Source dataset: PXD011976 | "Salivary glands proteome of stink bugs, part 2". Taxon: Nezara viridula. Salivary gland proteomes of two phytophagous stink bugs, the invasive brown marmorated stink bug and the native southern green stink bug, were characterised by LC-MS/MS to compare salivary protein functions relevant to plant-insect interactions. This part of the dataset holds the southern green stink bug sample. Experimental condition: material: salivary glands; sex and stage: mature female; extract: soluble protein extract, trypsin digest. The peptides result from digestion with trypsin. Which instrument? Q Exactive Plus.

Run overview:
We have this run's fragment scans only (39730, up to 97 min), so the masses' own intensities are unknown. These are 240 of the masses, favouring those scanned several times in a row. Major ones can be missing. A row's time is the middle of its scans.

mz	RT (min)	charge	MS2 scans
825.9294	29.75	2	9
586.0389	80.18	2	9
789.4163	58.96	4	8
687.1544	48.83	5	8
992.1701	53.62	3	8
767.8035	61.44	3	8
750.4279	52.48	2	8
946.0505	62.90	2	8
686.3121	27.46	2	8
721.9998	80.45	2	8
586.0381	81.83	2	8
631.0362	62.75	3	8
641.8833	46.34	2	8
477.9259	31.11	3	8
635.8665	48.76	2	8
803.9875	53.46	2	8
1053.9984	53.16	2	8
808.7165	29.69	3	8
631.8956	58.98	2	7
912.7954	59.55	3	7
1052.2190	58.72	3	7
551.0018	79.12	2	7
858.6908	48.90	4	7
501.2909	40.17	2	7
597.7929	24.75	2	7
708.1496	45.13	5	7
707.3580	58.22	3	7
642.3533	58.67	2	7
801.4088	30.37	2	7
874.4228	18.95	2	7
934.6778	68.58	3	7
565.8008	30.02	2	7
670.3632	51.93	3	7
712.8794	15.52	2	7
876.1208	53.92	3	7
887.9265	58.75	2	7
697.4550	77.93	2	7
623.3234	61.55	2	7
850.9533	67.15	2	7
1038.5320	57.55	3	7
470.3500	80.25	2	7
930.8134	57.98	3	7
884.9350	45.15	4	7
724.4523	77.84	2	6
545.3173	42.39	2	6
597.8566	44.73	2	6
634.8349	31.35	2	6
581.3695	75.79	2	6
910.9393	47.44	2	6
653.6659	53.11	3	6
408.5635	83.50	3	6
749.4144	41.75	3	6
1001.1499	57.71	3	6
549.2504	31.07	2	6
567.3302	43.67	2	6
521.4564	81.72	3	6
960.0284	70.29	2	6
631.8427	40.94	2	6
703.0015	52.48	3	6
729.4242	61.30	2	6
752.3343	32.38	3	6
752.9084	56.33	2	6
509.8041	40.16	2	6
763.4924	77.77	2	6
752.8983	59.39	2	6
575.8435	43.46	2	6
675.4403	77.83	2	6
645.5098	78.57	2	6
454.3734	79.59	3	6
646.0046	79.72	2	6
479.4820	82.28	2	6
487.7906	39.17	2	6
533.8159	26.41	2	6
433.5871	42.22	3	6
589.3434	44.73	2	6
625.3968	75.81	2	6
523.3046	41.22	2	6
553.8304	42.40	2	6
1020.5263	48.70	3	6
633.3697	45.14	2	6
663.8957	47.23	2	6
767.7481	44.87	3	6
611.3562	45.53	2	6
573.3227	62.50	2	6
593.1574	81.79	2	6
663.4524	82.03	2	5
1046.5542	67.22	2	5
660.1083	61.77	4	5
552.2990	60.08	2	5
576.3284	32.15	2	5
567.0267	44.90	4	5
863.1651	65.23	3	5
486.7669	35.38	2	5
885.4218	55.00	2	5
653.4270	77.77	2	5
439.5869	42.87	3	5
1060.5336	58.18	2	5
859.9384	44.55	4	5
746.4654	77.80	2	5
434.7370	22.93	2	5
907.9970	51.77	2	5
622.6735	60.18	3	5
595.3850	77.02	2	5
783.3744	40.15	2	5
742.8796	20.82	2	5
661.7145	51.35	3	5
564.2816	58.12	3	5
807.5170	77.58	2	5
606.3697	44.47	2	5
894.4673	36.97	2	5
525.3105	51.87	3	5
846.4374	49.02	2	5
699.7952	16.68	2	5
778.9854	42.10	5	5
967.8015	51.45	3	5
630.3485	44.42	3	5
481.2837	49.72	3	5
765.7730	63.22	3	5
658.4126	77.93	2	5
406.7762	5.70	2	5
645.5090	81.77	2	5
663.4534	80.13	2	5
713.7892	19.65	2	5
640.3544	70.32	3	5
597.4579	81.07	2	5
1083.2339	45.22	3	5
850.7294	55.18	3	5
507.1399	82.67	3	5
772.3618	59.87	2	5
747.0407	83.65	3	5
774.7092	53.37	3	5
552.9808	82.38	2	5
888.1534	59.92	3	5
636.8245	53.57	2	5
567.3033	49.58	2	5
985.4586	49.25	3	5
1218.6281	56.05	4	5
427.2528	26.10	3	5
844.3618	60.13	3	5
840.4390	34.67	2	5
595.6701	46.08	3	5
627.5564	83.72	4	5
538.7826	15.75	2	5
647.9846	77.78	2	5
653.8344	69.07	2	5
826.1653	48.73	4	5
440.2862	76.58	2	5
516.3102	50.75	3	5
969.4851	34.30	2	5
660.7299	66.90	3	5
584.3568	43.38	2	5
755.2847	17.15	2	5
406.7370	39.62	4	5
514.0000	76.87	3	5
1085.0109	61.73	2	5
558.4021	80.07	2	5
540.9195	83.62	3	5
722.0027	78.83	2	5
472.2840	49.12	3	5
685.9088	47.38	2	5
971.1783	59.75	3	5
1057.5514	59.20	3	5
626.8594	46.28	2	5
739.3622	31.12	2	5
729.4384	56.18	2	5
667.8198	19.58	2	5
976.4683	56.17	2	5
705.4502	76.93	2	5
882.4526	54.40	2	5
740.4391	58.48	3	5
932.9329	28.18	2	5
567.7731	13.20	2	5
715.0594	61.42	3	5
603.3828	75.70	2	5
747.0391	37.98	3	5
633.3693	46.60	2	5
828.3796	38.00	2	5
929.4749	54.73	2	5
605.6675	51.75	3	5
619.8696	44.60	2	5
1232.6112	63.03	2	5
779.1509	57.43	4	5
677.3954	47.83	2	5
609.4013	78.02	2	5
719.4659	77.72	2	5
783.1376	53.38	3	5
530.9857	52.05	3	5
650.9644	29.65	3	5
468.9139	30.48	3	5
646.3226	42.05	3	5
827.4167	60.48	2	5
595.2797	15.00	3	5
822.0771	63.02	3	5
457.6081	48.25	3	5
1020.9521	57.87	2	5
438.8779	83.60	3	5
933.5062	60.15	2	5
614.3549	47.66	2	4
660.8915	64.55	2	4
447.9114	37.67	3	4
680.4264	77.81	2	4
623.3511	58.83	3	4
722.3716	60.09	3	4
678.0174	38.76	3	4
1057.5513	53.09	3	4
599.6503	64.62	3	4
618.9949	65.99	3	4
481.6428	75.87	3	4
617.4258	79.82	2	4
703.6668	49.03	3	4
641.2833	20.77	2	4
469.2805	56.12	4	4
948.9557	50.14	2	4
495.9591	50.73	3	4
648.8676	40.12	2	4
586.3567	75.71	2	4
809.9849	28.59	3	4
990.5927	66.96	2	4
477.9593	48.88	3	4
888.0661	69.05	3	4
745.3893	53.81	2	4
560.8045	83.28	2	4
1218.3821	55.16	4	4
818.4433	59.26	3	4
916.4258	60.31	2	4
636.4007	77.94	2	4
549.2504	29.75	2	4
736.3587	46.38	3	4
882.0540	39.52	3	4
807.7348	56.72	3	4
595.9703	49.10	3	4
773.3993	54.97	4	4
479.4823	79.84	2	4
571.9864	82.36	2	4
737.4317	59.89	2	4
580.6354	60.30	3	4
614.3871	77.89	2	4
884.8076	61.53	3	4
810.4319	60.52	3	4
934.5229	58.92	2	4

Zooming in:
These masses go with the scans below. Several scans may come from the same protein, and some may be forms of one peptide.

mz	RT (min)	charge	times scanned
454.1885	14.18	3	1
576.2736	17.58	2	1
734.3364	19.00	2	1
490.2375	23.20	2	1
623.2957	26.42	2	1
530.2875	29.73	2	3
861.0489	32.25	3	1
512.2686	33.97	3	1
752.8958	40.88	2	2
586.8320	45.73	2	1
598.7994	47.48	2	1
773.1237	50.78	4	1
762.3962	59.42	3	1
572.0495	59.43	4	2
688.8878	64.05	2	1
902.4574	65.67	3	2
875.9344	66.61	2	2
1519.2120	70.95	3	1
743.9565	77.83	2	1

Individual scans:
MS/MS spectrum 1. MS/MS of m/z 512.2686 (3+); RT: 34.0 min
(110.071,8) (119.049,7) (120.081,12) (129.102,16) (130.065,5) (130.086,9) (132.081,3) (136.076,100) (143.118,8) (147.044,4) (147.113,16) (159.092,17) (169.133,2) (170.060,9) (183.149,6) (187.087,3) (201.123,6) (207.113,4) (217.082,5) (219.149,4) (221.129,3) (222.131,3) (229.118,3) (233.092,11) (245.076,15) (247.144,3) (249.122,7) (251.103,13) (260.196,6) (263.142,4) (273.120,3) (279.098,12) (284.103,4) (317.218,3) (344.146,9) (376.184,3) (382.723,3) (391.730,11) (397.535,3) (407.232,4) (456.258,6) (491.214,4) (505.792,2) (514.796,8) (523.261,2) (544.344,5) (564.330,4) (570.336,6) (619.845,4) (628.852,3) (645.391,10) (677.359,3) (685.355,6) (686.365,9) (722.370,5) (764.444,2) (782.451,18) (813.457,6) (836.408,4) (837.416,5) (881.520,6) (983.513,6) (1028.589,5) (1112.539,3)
Marked peaks:
y1 +K: 147.113
y2 +L: 260.196
y5 +GNI: 544.344
y6 +T: 645.391
y7 +H: 782.451
y7^2: 391.730
y8 +V: 881.520
y9 +F: 1028.589
y9^2: 514.796
y10^2 +V: 564.330
y11^2 +E: 628.852
y12^2 +D: 686.365
b2 +YD: 279.098
y1-H2O: 129.102
y1-NH3: 130.086
y7-H2O: 764.444
y7-H2O^2: 382.723
y9-H2O^2: 505.792
y11-H2O^2: 619.845
y12-H2O^2: 677.359
a2: 251.103
internal EV-CO: 201.123
internal DE-CO: 217.082
internal VF-CO: 219.149
internal EV: 229.118
internal DE: 245.076
internal VF: 247.144
internal TGN: 273.120
internal DEV: 344.146
internal EVF: 376.184
internal DEVF: 491.214
imm H: 110.071
imm F: 120.081
imm Y: 136.076
Best hit: YDEVFVHTGNILK
Assignment confidence: 99%
Alternatives: none
Source protein: GCS light chain (NEZAVI_LOCUS4331, A0A9P0H428)

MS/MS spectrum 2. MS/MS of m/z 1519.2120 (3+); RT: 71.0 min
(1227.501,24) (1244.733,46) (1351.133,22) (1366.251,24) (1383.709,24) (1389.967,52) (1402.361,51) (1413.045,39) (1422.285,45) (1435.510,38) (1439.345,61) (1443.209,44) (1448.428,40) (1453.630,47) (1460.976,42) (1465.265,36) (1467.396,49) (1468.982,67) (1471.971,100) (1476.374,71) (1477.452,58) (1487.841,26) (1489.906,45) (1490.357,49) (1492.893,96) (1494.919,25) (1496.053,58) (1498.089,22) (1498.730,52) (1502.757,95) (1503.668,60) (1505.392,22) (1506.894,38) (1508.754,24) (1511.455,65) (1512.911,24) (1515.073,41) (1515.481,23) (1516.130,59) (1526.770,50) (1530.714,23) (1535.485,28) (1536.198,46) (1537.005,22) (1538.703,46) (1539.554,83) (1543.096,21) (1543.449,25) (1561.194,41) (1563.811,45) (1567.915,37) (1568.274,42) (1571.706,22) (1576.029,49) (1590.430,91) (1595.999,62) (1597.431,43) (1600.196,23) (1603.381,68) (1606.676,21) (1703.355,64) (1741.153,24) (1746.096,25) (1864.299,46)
Marked peaks: none made
Best hit: not identified

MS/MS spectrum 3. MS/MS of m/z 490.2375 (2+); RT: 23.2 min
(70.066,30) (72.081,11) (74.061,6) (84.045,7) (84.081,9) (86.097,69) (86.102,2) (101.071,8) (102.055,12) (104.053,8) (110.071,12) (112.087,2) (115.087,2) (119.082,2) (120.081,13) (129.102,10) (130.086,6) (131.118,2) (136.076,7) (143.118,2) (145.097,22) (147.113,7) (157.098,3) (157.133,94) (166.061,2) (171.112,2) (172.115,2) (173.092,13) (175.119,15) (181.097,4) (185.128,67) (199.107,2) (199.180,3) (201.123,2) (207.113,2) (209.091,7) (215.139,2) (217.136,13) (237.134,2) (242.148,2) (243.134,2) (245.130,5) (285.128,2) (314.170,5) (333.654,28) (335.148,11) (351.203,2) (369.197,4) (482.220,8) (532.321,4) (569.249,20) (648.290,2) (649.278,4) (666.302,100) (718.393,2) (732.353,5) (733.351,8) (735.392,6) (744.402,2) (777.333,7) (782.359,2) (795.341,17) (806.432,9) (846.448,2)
Marked peaks:
y1 +R: 175.119
y2 +C(+57.02): 335.148
y3 +F: 482.220
y4 +S: 569.249
y4^2: 285.128
y5 +P: 666.302
y5^2: 333.654
y6 +E: 795.341
b2 +AL: 185.128
b3 +E: 314.170
y5-H2O: 648.290
y5-NH3: 649.278
y6-H2O: 777.333
a2: 157.133
internal LE-CO: 215.139
internal LE: 243.134
imm P: 70.066
imm E-H2O: 84.045
imm L/I: 86.097
imm E: 102.055
imm R-NH3: 112.087
imm F: 120.081
Best hit: ALEPSFC(+57.02)R
Assignment confidence: 99%
Alternatives: none
Source protein: Exoribonuclease phosphorolytic domain-containing protein (NEZAVI_LOCUS14065, A0A9P0HQU4)

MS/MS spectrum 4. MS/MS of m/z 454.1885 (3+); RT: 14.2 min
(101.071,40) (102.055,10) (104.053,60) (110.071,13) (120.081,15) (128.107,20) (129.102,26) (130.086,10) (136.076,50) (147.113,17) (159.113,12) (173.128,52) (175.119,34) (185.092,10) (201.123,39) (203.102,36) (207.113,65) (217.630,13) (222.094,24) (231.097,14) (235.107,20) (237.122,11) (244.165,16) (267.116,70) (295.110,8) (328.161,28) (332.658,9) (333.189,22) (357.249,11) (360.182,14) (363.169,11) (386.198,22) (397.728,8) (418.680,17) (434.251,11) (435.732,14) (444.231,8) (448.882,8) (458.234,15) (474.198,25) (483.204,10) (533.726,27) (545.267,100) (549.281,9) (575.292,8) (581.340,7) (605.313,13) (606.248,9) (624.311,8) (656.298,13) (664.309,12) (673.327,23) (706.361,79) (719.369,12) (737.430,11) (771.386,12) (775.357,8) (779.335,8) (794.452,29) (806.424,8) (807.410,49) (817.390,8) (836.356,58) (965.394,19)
Marked peaks:
y1 +R: 175.119
y3 +MK: 434.251
y3^2: 217.630
y4 +D: 549.281
y5 +D: 664.309
y5^2: 332.658
y6 +D: 779.335
y7 +G: 836.356
y7^2: 418.680
y8 +E: 965.394
y8^2: 483.204
y9^2 +T: 533.726
b2 +MY: 295.110
y8-H2O^2: 474.198
y10-H2O^2: 606.248
a2: 267.116
imm E: 102.055
imm M: 104.053
imm Y: 136.076
Best hit: MYTEGDDDMKR
Assignment confidence: 99%
Alternatives: none
Source protein: Calcyclin-binding protein (NEZAVI_LOCUS726, A0A9P0E6G4)

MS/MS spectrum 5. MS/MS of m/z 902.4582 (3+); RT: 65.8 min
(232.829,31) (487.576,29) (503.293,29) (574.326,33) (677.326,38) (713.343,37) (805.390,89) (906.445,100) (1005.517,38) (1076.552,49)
Marked peaks:
y4: 503.293
y5 +A: 574.326
y7 +C(+57.02)A: 805.390
y8 +T: 906.445
y9 +V: 1005.517
y10 +A: 1076.552
b6: 713.343
Best hit: YAYTTLPITGMGAAFAAVTC(+57.02)AATNIR
Assignment confidence: 90%
Alternatives: none
Source protein: NADH dehydrogenase [ubiquinone] 1 alpha subcomplex subunit 11 (NEZAVI_LOCUS12036, A0A9P0HIY3)

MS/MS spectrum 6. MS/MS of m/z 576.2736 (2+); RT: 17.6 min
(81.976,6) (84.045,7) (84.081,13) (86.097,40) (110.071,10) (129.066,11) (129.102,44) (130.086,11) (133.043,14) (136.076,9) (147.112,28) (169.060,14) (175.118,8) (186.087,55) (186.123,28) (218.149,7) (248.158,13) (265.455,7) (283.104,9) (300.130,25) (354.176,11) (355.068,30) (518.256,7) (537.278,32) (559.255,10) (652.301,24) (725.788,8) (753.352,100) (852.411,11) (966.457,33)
Marked peaks:
y1 +R: 175.118
y4 +TNF: 537.278
y5 +D: 652.301
y6 +T: 753.352
y7 +V: 852.411
y8 +N: 966.457
b2 +GQ: 186.087
b3 +N: 300.130
b2-NH3: 169.060
b3-NH3: 283.104
imm Q-NH3: 84.045
Best hit: GQNVTDTNFR
Assignment confidence: 99%
Alternatives: none
Source protein: Pre-rRNA-processing protein Ipi1 N-terminal domain-containing protein (NEZAVI_LOCUS15759, A0A9P0HTT7)

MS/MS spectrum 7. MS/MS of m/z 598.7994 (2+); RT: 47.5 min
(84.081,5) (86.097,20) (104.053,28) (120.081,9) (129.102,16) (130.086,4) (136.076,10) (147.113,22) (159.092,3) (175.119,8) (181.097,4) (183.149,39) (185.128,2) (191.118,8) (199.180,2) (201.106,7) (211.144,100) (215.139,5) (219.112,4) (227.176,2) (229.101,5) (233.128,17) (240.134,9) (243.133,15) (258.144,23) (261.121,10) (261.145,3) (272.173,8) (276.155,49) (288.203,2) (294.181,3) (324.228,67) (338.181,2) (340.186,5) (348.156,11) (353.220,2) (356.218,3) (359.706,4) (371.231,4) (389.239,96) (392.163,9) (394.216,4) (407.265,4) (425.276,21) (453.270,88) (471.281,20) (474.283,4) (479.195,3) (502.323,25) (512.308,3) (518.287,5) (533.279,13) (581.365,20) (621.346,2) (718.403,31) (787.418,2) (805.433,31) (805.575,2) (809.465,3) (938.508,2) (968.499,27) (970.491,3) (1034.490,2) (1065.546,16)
Marked peaks:
y1 +R: 175.119
y2 +I: 288.203
y3 +W: 474.283
y4 +F: 621.346
y5 +P: 718.403
y5^2: 359.706
y6 +S: 805.433
y7 +Y: 968.499
y8 +P: 1065.546
y8^2: 533.279
b2 +MP: 229.101
b3 +Y: 392.163
b4 +S: 479.195
y6-H2O: 787.418
y6-H2O^2: 394.216
a2: 201.106
internal PYS: 348.156
imm L/I: 86.097
imm M: 104.053
imm F: 120.081
imm Y: 136.076
imm W: 159.092
Best hit: MPYSPFWIR
Assignment confidence: 99%
Alternatives: none
Source protein: NADH dehydrogenase [ubiquinone] 1 alpha subcomplex subunit 11 (NEZAVI_LOCUS12036, A0A9P0HIY3)

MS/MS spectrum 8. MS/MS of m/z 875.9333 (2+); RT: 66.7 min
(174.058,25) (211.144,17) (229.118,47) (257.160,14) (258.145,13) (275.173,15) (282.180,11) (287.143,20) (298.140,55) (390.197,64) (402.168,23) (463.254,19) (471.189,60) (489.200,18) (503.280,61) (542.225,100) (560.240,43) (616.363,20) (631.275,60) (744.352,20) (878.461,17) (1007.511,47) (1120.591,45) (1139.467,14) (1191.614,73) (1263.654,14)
Marked peaks:
y2 +QK: 275.173
y3 +D: 390.197
y4 +L: 503.280
y5 +I: 616.363
y7 +DF: 878.461
y8 +E: 1007.511
y9 +I: 1120.591
y10 +A: 1191.614
b1 +(+42.01)-M: 174.058
b2 +L: 287.143
b3 +D: 402.168
b4 +S: 489.200
b5 +A: 560.240
b6 +A: 631.275
b7 +I: 744.352
y2-H2O: 257.160
y2-NH3: 258.145
b4-H2O: 471.189
b5-H2O: 542.225
internal LD: 229.118
Best hit: (+42.01)-MLDSAAIEDFILDQK
Assignment confidence: 99%
Alternatives: none
Source protein: Exoribonuclease phosphorolytic domain-containing protein (NEZAVI_LOCUS14065, A0A9P0HQU4)

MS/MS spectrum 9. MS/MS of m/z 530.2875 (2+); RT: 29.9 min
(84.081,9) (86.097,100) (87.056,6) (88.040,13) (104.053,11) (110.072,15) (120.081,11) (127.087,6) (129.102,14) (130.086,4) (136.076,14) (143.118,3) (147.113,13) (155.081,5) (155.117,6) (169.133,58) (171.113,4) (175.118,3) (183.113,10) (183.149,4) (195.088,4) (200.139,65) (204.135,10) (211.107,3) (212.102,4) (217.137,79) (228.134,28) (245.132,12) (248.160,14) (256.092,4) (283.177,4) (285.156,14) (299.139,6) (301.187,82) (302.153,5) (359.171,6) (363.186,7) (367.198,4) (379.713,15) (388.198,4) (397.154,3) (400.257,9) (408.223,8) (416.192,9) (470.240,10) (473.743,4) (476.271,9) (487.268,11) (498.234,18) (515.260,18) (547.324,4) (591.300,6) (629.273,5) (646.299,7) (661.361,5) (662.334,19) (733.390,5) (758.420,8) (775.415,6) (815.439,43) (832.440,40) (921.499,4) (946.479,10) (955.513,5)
Marked peaks:
y1 +K: 147.113
y2 +T: 248.160
y3 +D: 363.186
y4 +L: 476.271
y5 +D: 591.300
y6 +A: 662.334
y7 +I: 775.415
y8 +G: 832.440
b2 +NL: 228.134
b3 +G: 285.156
y1-H2O: 129.102
y1-NH3: 130.086
b2-NH3: 211.107
a1: 87.056
a2: 200.139
imm K-NH3: 84.081
imm L/I: 86.097
imm D: 88.040
Best hit: NLGIADLDTK
Assignment confidence: 99%
Alternatives: none
Source protein: GCS light chain (NEZAVI_LOCUS4331, A0A9P0H428)

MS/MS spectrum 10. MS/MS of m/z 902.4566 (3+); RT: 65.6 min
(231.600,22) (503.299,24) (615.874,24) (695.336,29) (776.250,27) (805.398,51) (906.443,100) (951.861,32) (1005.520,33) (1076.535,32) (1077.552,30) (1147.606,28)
Same precursor as scan 5 and at about the same time. Recurring here: scan 5's y4, y7, y8, y9 and y10.
Marked peaks:
y4: 503.299
y7 +C(+57.02)AA: 805.398
y8 +T: 906.443
y9 +V: 1005.520
y10 +A: 1076.535
y11 +A: 1147.606
b6-H2O: 695.336
Best hit: YAYTTLPITGMGAAFAAVTC(+57.02)AATNIR
Assignment confidence: 60%
Alternatives: none
Source protein: NADH dehydrogenase [ubiquinone] 1 alpha subcomplex subunit 11 (NEZAVI_LOCUS12036, A0A9P0HIY3), if the peptide is right

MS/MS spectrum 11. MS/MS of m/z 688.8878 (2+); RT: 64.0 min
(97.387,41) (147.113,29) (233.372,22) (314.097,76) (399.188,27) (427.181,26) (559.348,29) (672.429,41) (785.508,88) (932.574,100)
Marked peaks:
y1 +K: 147.113
y5: 559.348
y6 +L: 672.429
y7 +L: 785.508
y8 +F: 932.574
b3-H2O: 314.097
b4-H2O: 427.181
Best hit: EDSLFLLDALLK
Assignment confidence: 90%
Alternatives: none
Source protein: Pre-rRNA-processing protein Ipi1 N-terminal domain-containing protein (NEZAVI_LOCUS15759, A0A9P0HTT7)

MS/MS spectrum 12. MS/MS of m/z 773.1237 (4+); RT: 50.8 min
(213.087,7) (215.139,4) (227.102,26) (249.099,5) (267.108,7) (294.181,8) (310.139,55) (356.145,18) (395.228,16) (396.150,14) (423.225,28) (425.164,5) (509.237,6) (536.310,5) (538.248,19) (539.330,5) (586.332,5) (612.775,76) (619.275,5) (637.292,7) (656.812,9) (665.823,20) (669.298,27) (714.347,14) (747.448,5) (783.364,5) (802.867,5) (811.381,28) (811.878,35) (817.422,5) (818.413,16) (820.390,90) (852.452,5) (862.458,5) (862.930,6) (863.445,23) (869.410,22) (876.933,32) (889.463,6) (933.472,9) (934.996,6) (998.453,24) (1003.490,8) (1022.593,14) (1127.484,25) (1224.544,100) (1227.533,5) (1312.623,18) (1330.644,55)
Marked peaks:
y2 +FK: 294.181
y3 +E: 423.225
y4 +D: 538.248
y5 +M: 669.298
y7 +SI: 869.410
y8 +E: 998.453
y9 +E: 1127.484
y10 +P: 1224.544
y10^2: 612.775
y13^2 +DIL: 783.364
y21^3: 818.413
b2 +EH: 267.108
b3 +E: 396.150
b4 +I: 509.237
b5 +Q: 637.292
b7 +LL: 863.445
b11: 1330.644
b11^2: 665.823
b12^2 +P: 714.347
b14^2 +PD: 820.390
b15^2 +I: 876.933
b16^2 +L: 933.472
b2-H2O: 249.099
b5-H2O: 619.275
b11-H2O: 1312.623
b11-H2O^2: 656.812
b14-H2O^2: 811.381
b14-NH3^2: 811.878
internal DP: 213.087
internal LT: 215.139
internal PE: 227.102
internal DPP: 310.139
internal PEE: 356.145
internal DPPD: 425.164
internal PPDIL: 536.310
Best hit: EHEIQLLTHNDPPDILPEESIMDEFK
Assignment confidence: 99%
Alternatives: none
Source protein: GCS light chain (NEZAVI_LOCUS4331, A0A9P0H428)

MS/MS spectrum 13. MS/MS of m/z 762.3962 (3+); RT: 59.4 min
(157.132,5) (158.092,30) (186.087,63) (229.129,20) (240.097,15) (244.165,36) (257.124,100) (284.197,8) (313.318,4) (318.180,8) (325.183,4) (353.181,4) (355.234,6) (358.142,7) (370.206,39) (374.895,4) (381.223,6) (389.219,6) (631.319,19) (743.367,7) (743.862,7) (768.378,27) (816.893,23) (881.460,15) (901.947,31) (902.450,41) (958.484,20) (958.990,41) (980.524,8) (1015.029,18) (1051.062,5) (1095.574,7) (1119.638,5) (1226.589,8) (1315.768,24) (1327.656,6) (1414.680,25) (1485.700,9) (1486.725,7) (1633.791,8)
Marked peaks:
y2 +PK: 244.165
y3 +H: 381.223
y5 +YS: 631.319
y6 +H: 768.378
y7 +L: 881.460
y8 +V: 980.524
y10 +MD: 1226.589
y11 +T: 1327.656
y12 +S: 1414.680
y13 +A: 1485.700
y13^2: 743.367
y14^2 +F: 816.893
y16^2 +GL: 901.947
y17^2 +L: 958.484
y18^2 +I: 1015.029
b2 +NA: 186.087
b3 +A: 257.124
b4 +I: 370.206
b3-NH3: 240.097
b4-NH3: 353.181
a2: 158.092
a3: 229.129
internal ILG: 284.197
internal GLF: 318.180
internal AILG: 355.234
internal GLFA: 389.219
y13^2 M+1: 743.862
y16^2 M+1: 902.450
y17^2 M+1: 958.990
Best hit: NAAILGLFASTMDVLHYSHPK
Assignment confidence: 99%
Alternatives: none
Source protein: NADH dehydrogenase [ubiquinone] 1 alpha subcomplex subunit 11 (NEZAVI_LOCUS12036, A0A9P0HIY3)

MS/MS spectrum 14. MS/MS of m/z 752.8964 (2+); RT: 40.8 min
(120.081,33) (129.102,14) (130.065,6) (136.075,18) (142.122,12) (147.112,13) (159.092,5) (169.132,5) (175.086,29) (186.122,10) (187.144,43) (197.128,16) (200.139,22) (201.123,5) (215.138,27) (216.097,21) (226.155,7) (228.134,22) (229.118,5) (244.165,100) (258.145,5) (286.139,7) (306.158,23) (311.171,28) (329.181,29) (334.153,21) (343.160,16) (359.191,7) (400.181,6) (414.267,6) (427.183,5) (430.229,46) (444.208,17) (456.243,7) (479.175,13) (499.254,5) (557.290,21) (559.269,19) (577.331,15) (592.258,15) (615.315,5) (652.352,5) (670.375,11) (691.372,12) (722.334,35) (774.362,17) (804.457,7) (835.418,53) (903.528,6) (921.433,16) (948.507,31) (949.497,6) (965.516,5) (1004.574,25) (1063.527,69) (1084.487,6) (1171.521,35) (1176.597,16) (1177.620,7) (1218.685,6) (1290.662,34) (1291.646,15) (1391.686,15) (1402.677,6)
Marked peaks:
y1 +K: 147.112
y2 +P: 244.165
y3 +D: 359.191
y4 +A: 430.229
y5 +E: 559.269
y6 +Y: 722.334
y7 +L: 835.418
y8 +I: 948.507
y9 +D: 1063.527
y11 +NL: 1290.662
b2 +IT: 215.138
b3 +N: 329.181
b5 +LD: 557.290
b6 +I: 670.375
y1-H2O: 129.102
y2-H2O: 226.155
b2-H2O: 197.128
b3-H2O: 311.171
a2: 187.144
internal NL-CO: 200.139
internal LD-CO: 201.123
internal TN: 216.097
internal NL: 228.134
internal LD: 229.118
internal NLD: 343.160
internal TNLD: 444.208
internal NLDI: 456.243
internal YEAD: 479.175
imm Y: 136.075
Best hit: ITNLDILYEADPK
Assignment confidence: 99%
Alternatives: none
Source protein: GCS light chain (NEZAVI_LOCUS4331, A0A9P0H428)

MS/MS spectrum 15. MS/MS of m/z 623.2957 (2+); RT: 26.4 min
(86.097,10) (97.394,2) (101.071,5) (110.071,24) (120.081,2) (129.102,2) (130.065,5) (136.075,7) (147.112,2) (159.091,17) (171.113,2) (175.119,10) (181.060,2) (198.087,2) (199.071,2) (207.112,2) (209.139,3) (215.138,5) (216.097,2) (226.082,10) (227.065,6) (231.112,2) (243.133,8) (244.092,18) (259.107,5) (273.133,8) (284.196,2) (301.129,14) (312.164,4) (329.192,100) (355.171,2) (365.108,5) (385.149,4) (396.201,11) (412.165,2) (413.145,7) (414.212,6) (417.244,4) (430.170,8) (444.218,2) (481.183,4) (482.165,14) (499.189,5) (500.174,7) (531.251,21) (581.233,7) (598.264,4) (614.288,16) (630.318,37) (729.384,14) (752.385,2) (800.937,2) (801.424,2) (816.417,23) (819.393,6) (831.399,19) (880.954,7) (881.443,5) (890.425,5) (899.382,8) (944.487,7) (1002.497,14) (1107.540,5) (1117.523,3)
Marked peaks:
y1 +R: 175.119
y3 +PG: 329.192
y4 +D: 444.218
y5 +S: 531.251
y6 +V: 630.318
y7 +V: 729.384
y8 +S: 816.417
y9 +W: 1002.497
y10 +D: 1117.523
b2 +QD: 244.092
b3 +W: 430.170
y3-NH3: 312.164
b2-H2O: 226.082
b2-NH3: 227.065
b3-NH3: 413.145
b4-H2O: 499.189
b4-NH3: 500.174
b5-H2O: 598.264
b8-H2O: 899.382
a1: 101.071
a2: 216.097
precursor-H2O^2: 614.288
imm W: 159.091
Best hit: QDWSVVSDPGR
Assignment confidence: 99%
Alternatives: none
Source protein: NADH dehydrogenase [ubiquinone] 1 alpha subcomplex subunit 11 (NEZAVI_LOCUS12036, A0A9P0HIY3)

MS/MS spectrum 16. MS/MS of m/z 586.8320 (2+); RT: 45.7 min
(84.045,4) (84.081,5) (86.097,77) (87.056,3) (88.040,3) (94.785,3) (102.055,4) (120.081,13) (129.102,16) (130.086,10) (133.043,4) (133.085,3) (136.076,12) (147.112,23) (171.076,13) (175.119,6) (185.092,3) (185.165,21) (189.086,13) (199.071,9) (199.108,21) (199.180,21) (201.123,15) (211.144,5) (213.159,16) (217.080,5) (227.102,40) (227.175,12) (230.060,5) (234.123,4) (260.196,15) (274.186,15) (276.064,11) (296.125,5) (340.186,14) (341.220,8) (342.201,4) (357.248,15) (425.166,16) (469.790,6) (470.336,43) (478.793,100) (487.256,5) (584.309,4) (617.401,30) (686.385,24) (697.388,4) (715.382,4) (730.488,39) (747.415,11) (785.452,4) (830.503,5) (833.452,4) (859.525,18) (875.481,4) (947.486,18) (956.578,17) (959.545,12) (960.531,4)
Marked peaks:
y1 +K: 147.112
y2 +I: 260.196
y4 +PL: 470.336
y5 +F: 617.401
y6 +L: 730.488
y7 +E: 859.525
y8 +P: 956.578
y8^2: 478.793
b2 +ES: 217.080
y1-H2O: 129.102
y1-NH3: 130.086
y8-H2O^2: 469.790
b2-H2O: 199.071
b3-H2O: 296.125
b4-H2O: 425.166
a1: 102.055
a2: 189.086
internal SP: 185.092
internal PE-CO: 199.108
internal PL: 211.144
internal PE: 227.102
internal PEL: 340.186
internal PELF: 487.256
internal PELFP: 584.309
internal PELFPL: 697.388
imm E-H2O: 84.045
imm K-NH3: 84.081
imm L/I: 86.097
imm F: 120.081
Best hit: ESPELFPLIK
Assignment confidence: 99%
Alternatives: none
Source protein: Sas10 C-terminal domain-containing protein (NEZAVI_LOCUS13068, A0A9P0HN27)
Probable second peptide in the scan: LLNFPSLDVR, 2+, precursor 587.33. Ions: y1 175.119, b2 227.175, y2 274.186, b3 341.220, y6 686.385, b7 785.452, y7 833.452, y8 947.486

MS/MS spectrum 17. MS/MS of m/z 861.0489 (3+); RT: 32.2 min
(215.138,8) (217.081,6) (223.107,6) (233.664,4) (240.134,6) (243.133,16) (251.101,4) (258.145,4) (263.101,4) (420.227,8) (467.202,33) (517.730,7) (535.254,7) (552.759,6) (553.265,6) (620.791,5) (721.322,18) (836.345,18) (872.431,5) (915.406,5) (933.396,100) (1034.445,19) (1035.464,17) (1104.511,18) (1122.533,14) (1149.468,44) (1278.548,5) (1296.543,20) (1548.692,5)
Marked peaks:
y3 +C(+57.02)LK: 420.227
y4 +D: 535.254
y6 +GE: 721.322
y7 +D: 836.345
y8 +P: 933.396
y8^2: 467.202
y9 +T: 1034.445
y9^2: 517.730
y10 +D: 1149.468
y11 +F: 1296.543
b2 +IE: 243.133
b8: 872.431
b10 +YS: 1122.533
y11-H2O: 1278.548
b10-H2O: 1104.511
b10-H2O^2: 552.759
b10-NH3^2: 553.265
a2: 215.138
internal DT: 217.081
internal SY-CO: 223.107
internal EK-H2O: 240.134
internal SY: 251.101
internal EK: 258.145
internal FD: 263.101
Best hit: IEEKPSTSYSYFDTPDGEDC(+57.02)LK
Assignment confidence: 99%
Alternatives: none
Source protein: NADH dehydrogenase [ubiquinone] 1 alpha subcomplex subunit 11 (NEZAVI_LOCUS12036, A0A9P0HIY3)

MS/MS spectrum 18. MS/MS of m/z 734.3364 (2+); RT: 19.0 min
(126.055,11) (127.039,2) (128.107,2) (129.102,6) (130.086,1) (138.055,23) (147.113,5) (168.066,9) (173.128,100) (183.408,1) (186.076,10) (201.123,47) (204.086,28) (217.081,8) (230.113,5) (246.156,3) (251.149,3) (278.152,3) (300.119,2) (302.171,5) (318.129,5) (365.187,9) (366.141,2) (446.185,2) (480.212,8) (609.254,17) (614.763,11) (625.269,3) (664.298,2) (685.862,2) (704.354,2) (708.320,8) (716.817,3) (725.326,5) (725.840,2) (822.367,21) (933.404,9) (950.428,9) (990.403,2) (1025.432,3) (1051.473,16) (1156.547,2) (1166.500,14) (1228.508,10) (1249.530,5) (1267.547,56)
Marked peaks:
y1 +K: 147.113
y2 +M: 278.152
y3 +S: 365.187
y4 +D: 480.212
y5 +E: 609.254
y6 +V: 708.320
y7 +N: 822.367
y8 +Q: 950.428
y9 +T: 1051.473
y10 +D: 1166.500
y11 +T: 1267.547
b2 +TV: 201.123
b3 +T: 302.171
y1-H2O: 129.102
y1-NH3: 130.086
y8-NH3: 933.404
y11-H2O: 1249.530
y11-H2O^2: 625.269
a2: 173.128
precursor-H2O^2: 725.326
internal TD: 217.081
internal TQ: 230.113
internal TDT-H2O: 300.119
internal TDT: 318.129
internal TDTQ: 446.185
Best hit: TVTDTQNVEDSMK
Assignment confidence: 99%
Alternatives: none
Source protein: Exoribonuclease phosphorolytic domain-containing protein (NEZAVI_LOCUS14065, A0A9P0HQU4)

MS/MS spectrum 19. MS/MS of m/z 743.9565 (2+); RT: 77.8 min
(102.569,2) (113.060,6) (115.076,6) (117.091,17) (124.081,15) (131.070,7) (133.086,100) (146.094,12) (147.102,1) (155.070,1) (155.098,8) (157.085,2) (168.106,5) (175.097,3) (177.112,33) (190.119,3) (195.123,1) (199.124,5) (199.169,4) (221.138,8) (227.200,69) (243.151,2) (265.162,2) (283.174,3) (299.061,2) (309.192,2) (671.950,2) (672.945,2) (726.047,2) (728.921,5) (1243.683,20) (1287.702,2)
Marked peaks: none made
Best hit: no confident match

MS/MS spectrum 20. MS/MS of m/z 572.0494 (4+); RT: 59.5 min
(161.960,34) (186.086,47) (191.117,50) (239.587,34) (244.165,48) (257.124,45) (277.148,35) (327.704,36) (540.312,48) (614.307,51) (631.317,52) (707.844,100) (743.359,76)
The same neutral mass as scan 13, in a different charge state and at about the same time. The peaks in common include that scan's b2, b3, y2, y5 and y13^2.
Marked peaks:
y2 +PK: 244.165
y3^2 +H: 191.117
y5 +YS: 631.317
y12^2: 707.844
y13^2 +A: 743.359
b2 +NA: 186.086
b3 +A: 257.124
b6 +ILG: 540.312
Best hit: NAAILGLFASTMDVLHYSHPK
Assignment confidence: 90%
Alternatives: none
Source protein: NADH dehydrogenase [ubiquinone] 1 alpha subcomplex subunit 11 (NEZAVI_LOCUS12036, A0A9P0HIY3)

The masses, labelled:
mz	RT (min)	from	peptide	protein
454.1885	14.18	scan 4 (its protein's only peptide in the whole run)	MYTEGDDDMKR	Calcyclin-binding protein (A0A9P0E6G4) (rests on one peptide)
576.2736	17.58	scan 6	GQNVTDTNFR	Pre-rRNA-processing protein Ipi1 N-terminal domain-containing protein (A0A9P0HTT7)
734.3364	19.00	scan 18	TVTDTQNVEDSMK	Exoribonuclease phosphorolytic domain-containing protein (A0A9P0HQU4)
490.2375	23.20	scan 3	ALEPSFC(+57.02)R	Exoribonuclease phosphorolytic domain-containing protein (A0A9P0HQU4)
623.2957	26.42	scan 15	QDWSVVSDPGR	NADH dehydrogenase [ubiquinone] 1 alpha subcomplex subunit 11 (A0A9P0HIY3)
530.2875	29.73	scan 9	NLGIADLDTK	GCS light chain (A0A9P0H428)
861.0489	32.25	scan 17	IEEKPSTSYSYFDTPDGEDC(+57.02)LK	NADH dehydrogenase [ubiquinone] 1 alpha subcomplex subunit 11 (A0A9P0HIY3)
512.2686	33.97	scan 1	YDEVFVHTGNILK	GCS light chain (A0A9P0H428)
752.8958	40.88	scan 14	ITNLDILYEADPK	GCS light chain (A0A9P0H428)
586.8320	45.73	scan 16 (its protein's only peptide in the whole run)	ESPELFPLIK	Sas10 C-terminal domain-containing protein (A0A9P0HN27) (rests on one peptide)
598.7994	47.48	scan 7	MPYSPFWIR	NADH dehydrogenase [ubiquinone] 1 alpha subcomplex subunit 11 (A0A9P0HIY3)
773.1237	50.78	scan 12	EHEIQLLTHNDPPDILPEESIMDEFK	GCS light chain (A0A9P0H428)
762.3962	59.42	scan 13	NAAILGLFASTMDVLHYSHPK	NADH dehydrogenase [ubiquinone] 1 alpha subcomplex subunit 11 (A0A9P0HIY3)
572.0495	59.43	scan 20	NAAILGLFASTMDVLHYSHPK	NADH dehydrogenase [ubiquinone] 1 alpha subcomplex subunit 11 (A0A9P0HIY3)
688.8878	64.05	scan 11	EDSLFLLDALLK	Pre-rRNA-processing protein Ipi1 N-terminal domain-containing protein (A0A9P0HTT7)
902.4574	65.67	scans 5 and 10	YAYTTLPITGMGAAFAAVTC(+57.02)AATNIR	NADH dehydrogenase [ubiquinone] 1 alpha subcomplex subunit 11 (A0A9P0HIY3)
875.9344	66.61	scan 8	(+42.01)-MLDSAAIEDFILDQK	Exoribonuclease phosphorolytic domain-containing protein (A0A9P0HQU4)
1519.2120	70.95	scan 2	unknown	-
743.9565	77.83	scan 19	unknown	-

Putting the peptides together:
- Scans 1, 9, 12 and 14: 4 peptides of GCS light chain (NEZAVI_LOCUS4331, A0A9P0H428). These scans cover residues 6-18, 56-68, 139-148 and 184-209 of its 240 residues.
- Scans 3, 8 and 18: 3 peptides of Exoribonuclease phosphorolytic domain-containing protein (NEZAVI_LOCUS14065, A0A9P0HQU4). These scans cover residues 1-15, 129-136 and 276-288 of its 293 residues.
- Scans 5, 7, 13, 15, 17 and 20: 5 peptides of NADH dehydrogenase [ubiquinone] 1 alpha subcomplex subunit 11 (NEZAVI_LOCUS12036, A0A9P0HIY3). These scans cover residues 9-30, 38-58, 67-92 and 153-172 of its 180 residues. Scan 10 may belong here too.
- Scans 6 and 11: 2 peptides of Pre-rRNA-processing protein Ipi1 N-terminal domain-containing protein (NEZAVI_LOCUS15759, A0A9P0HTT7). These scans cover residues 29-38 and 164-175 of its 627 residues.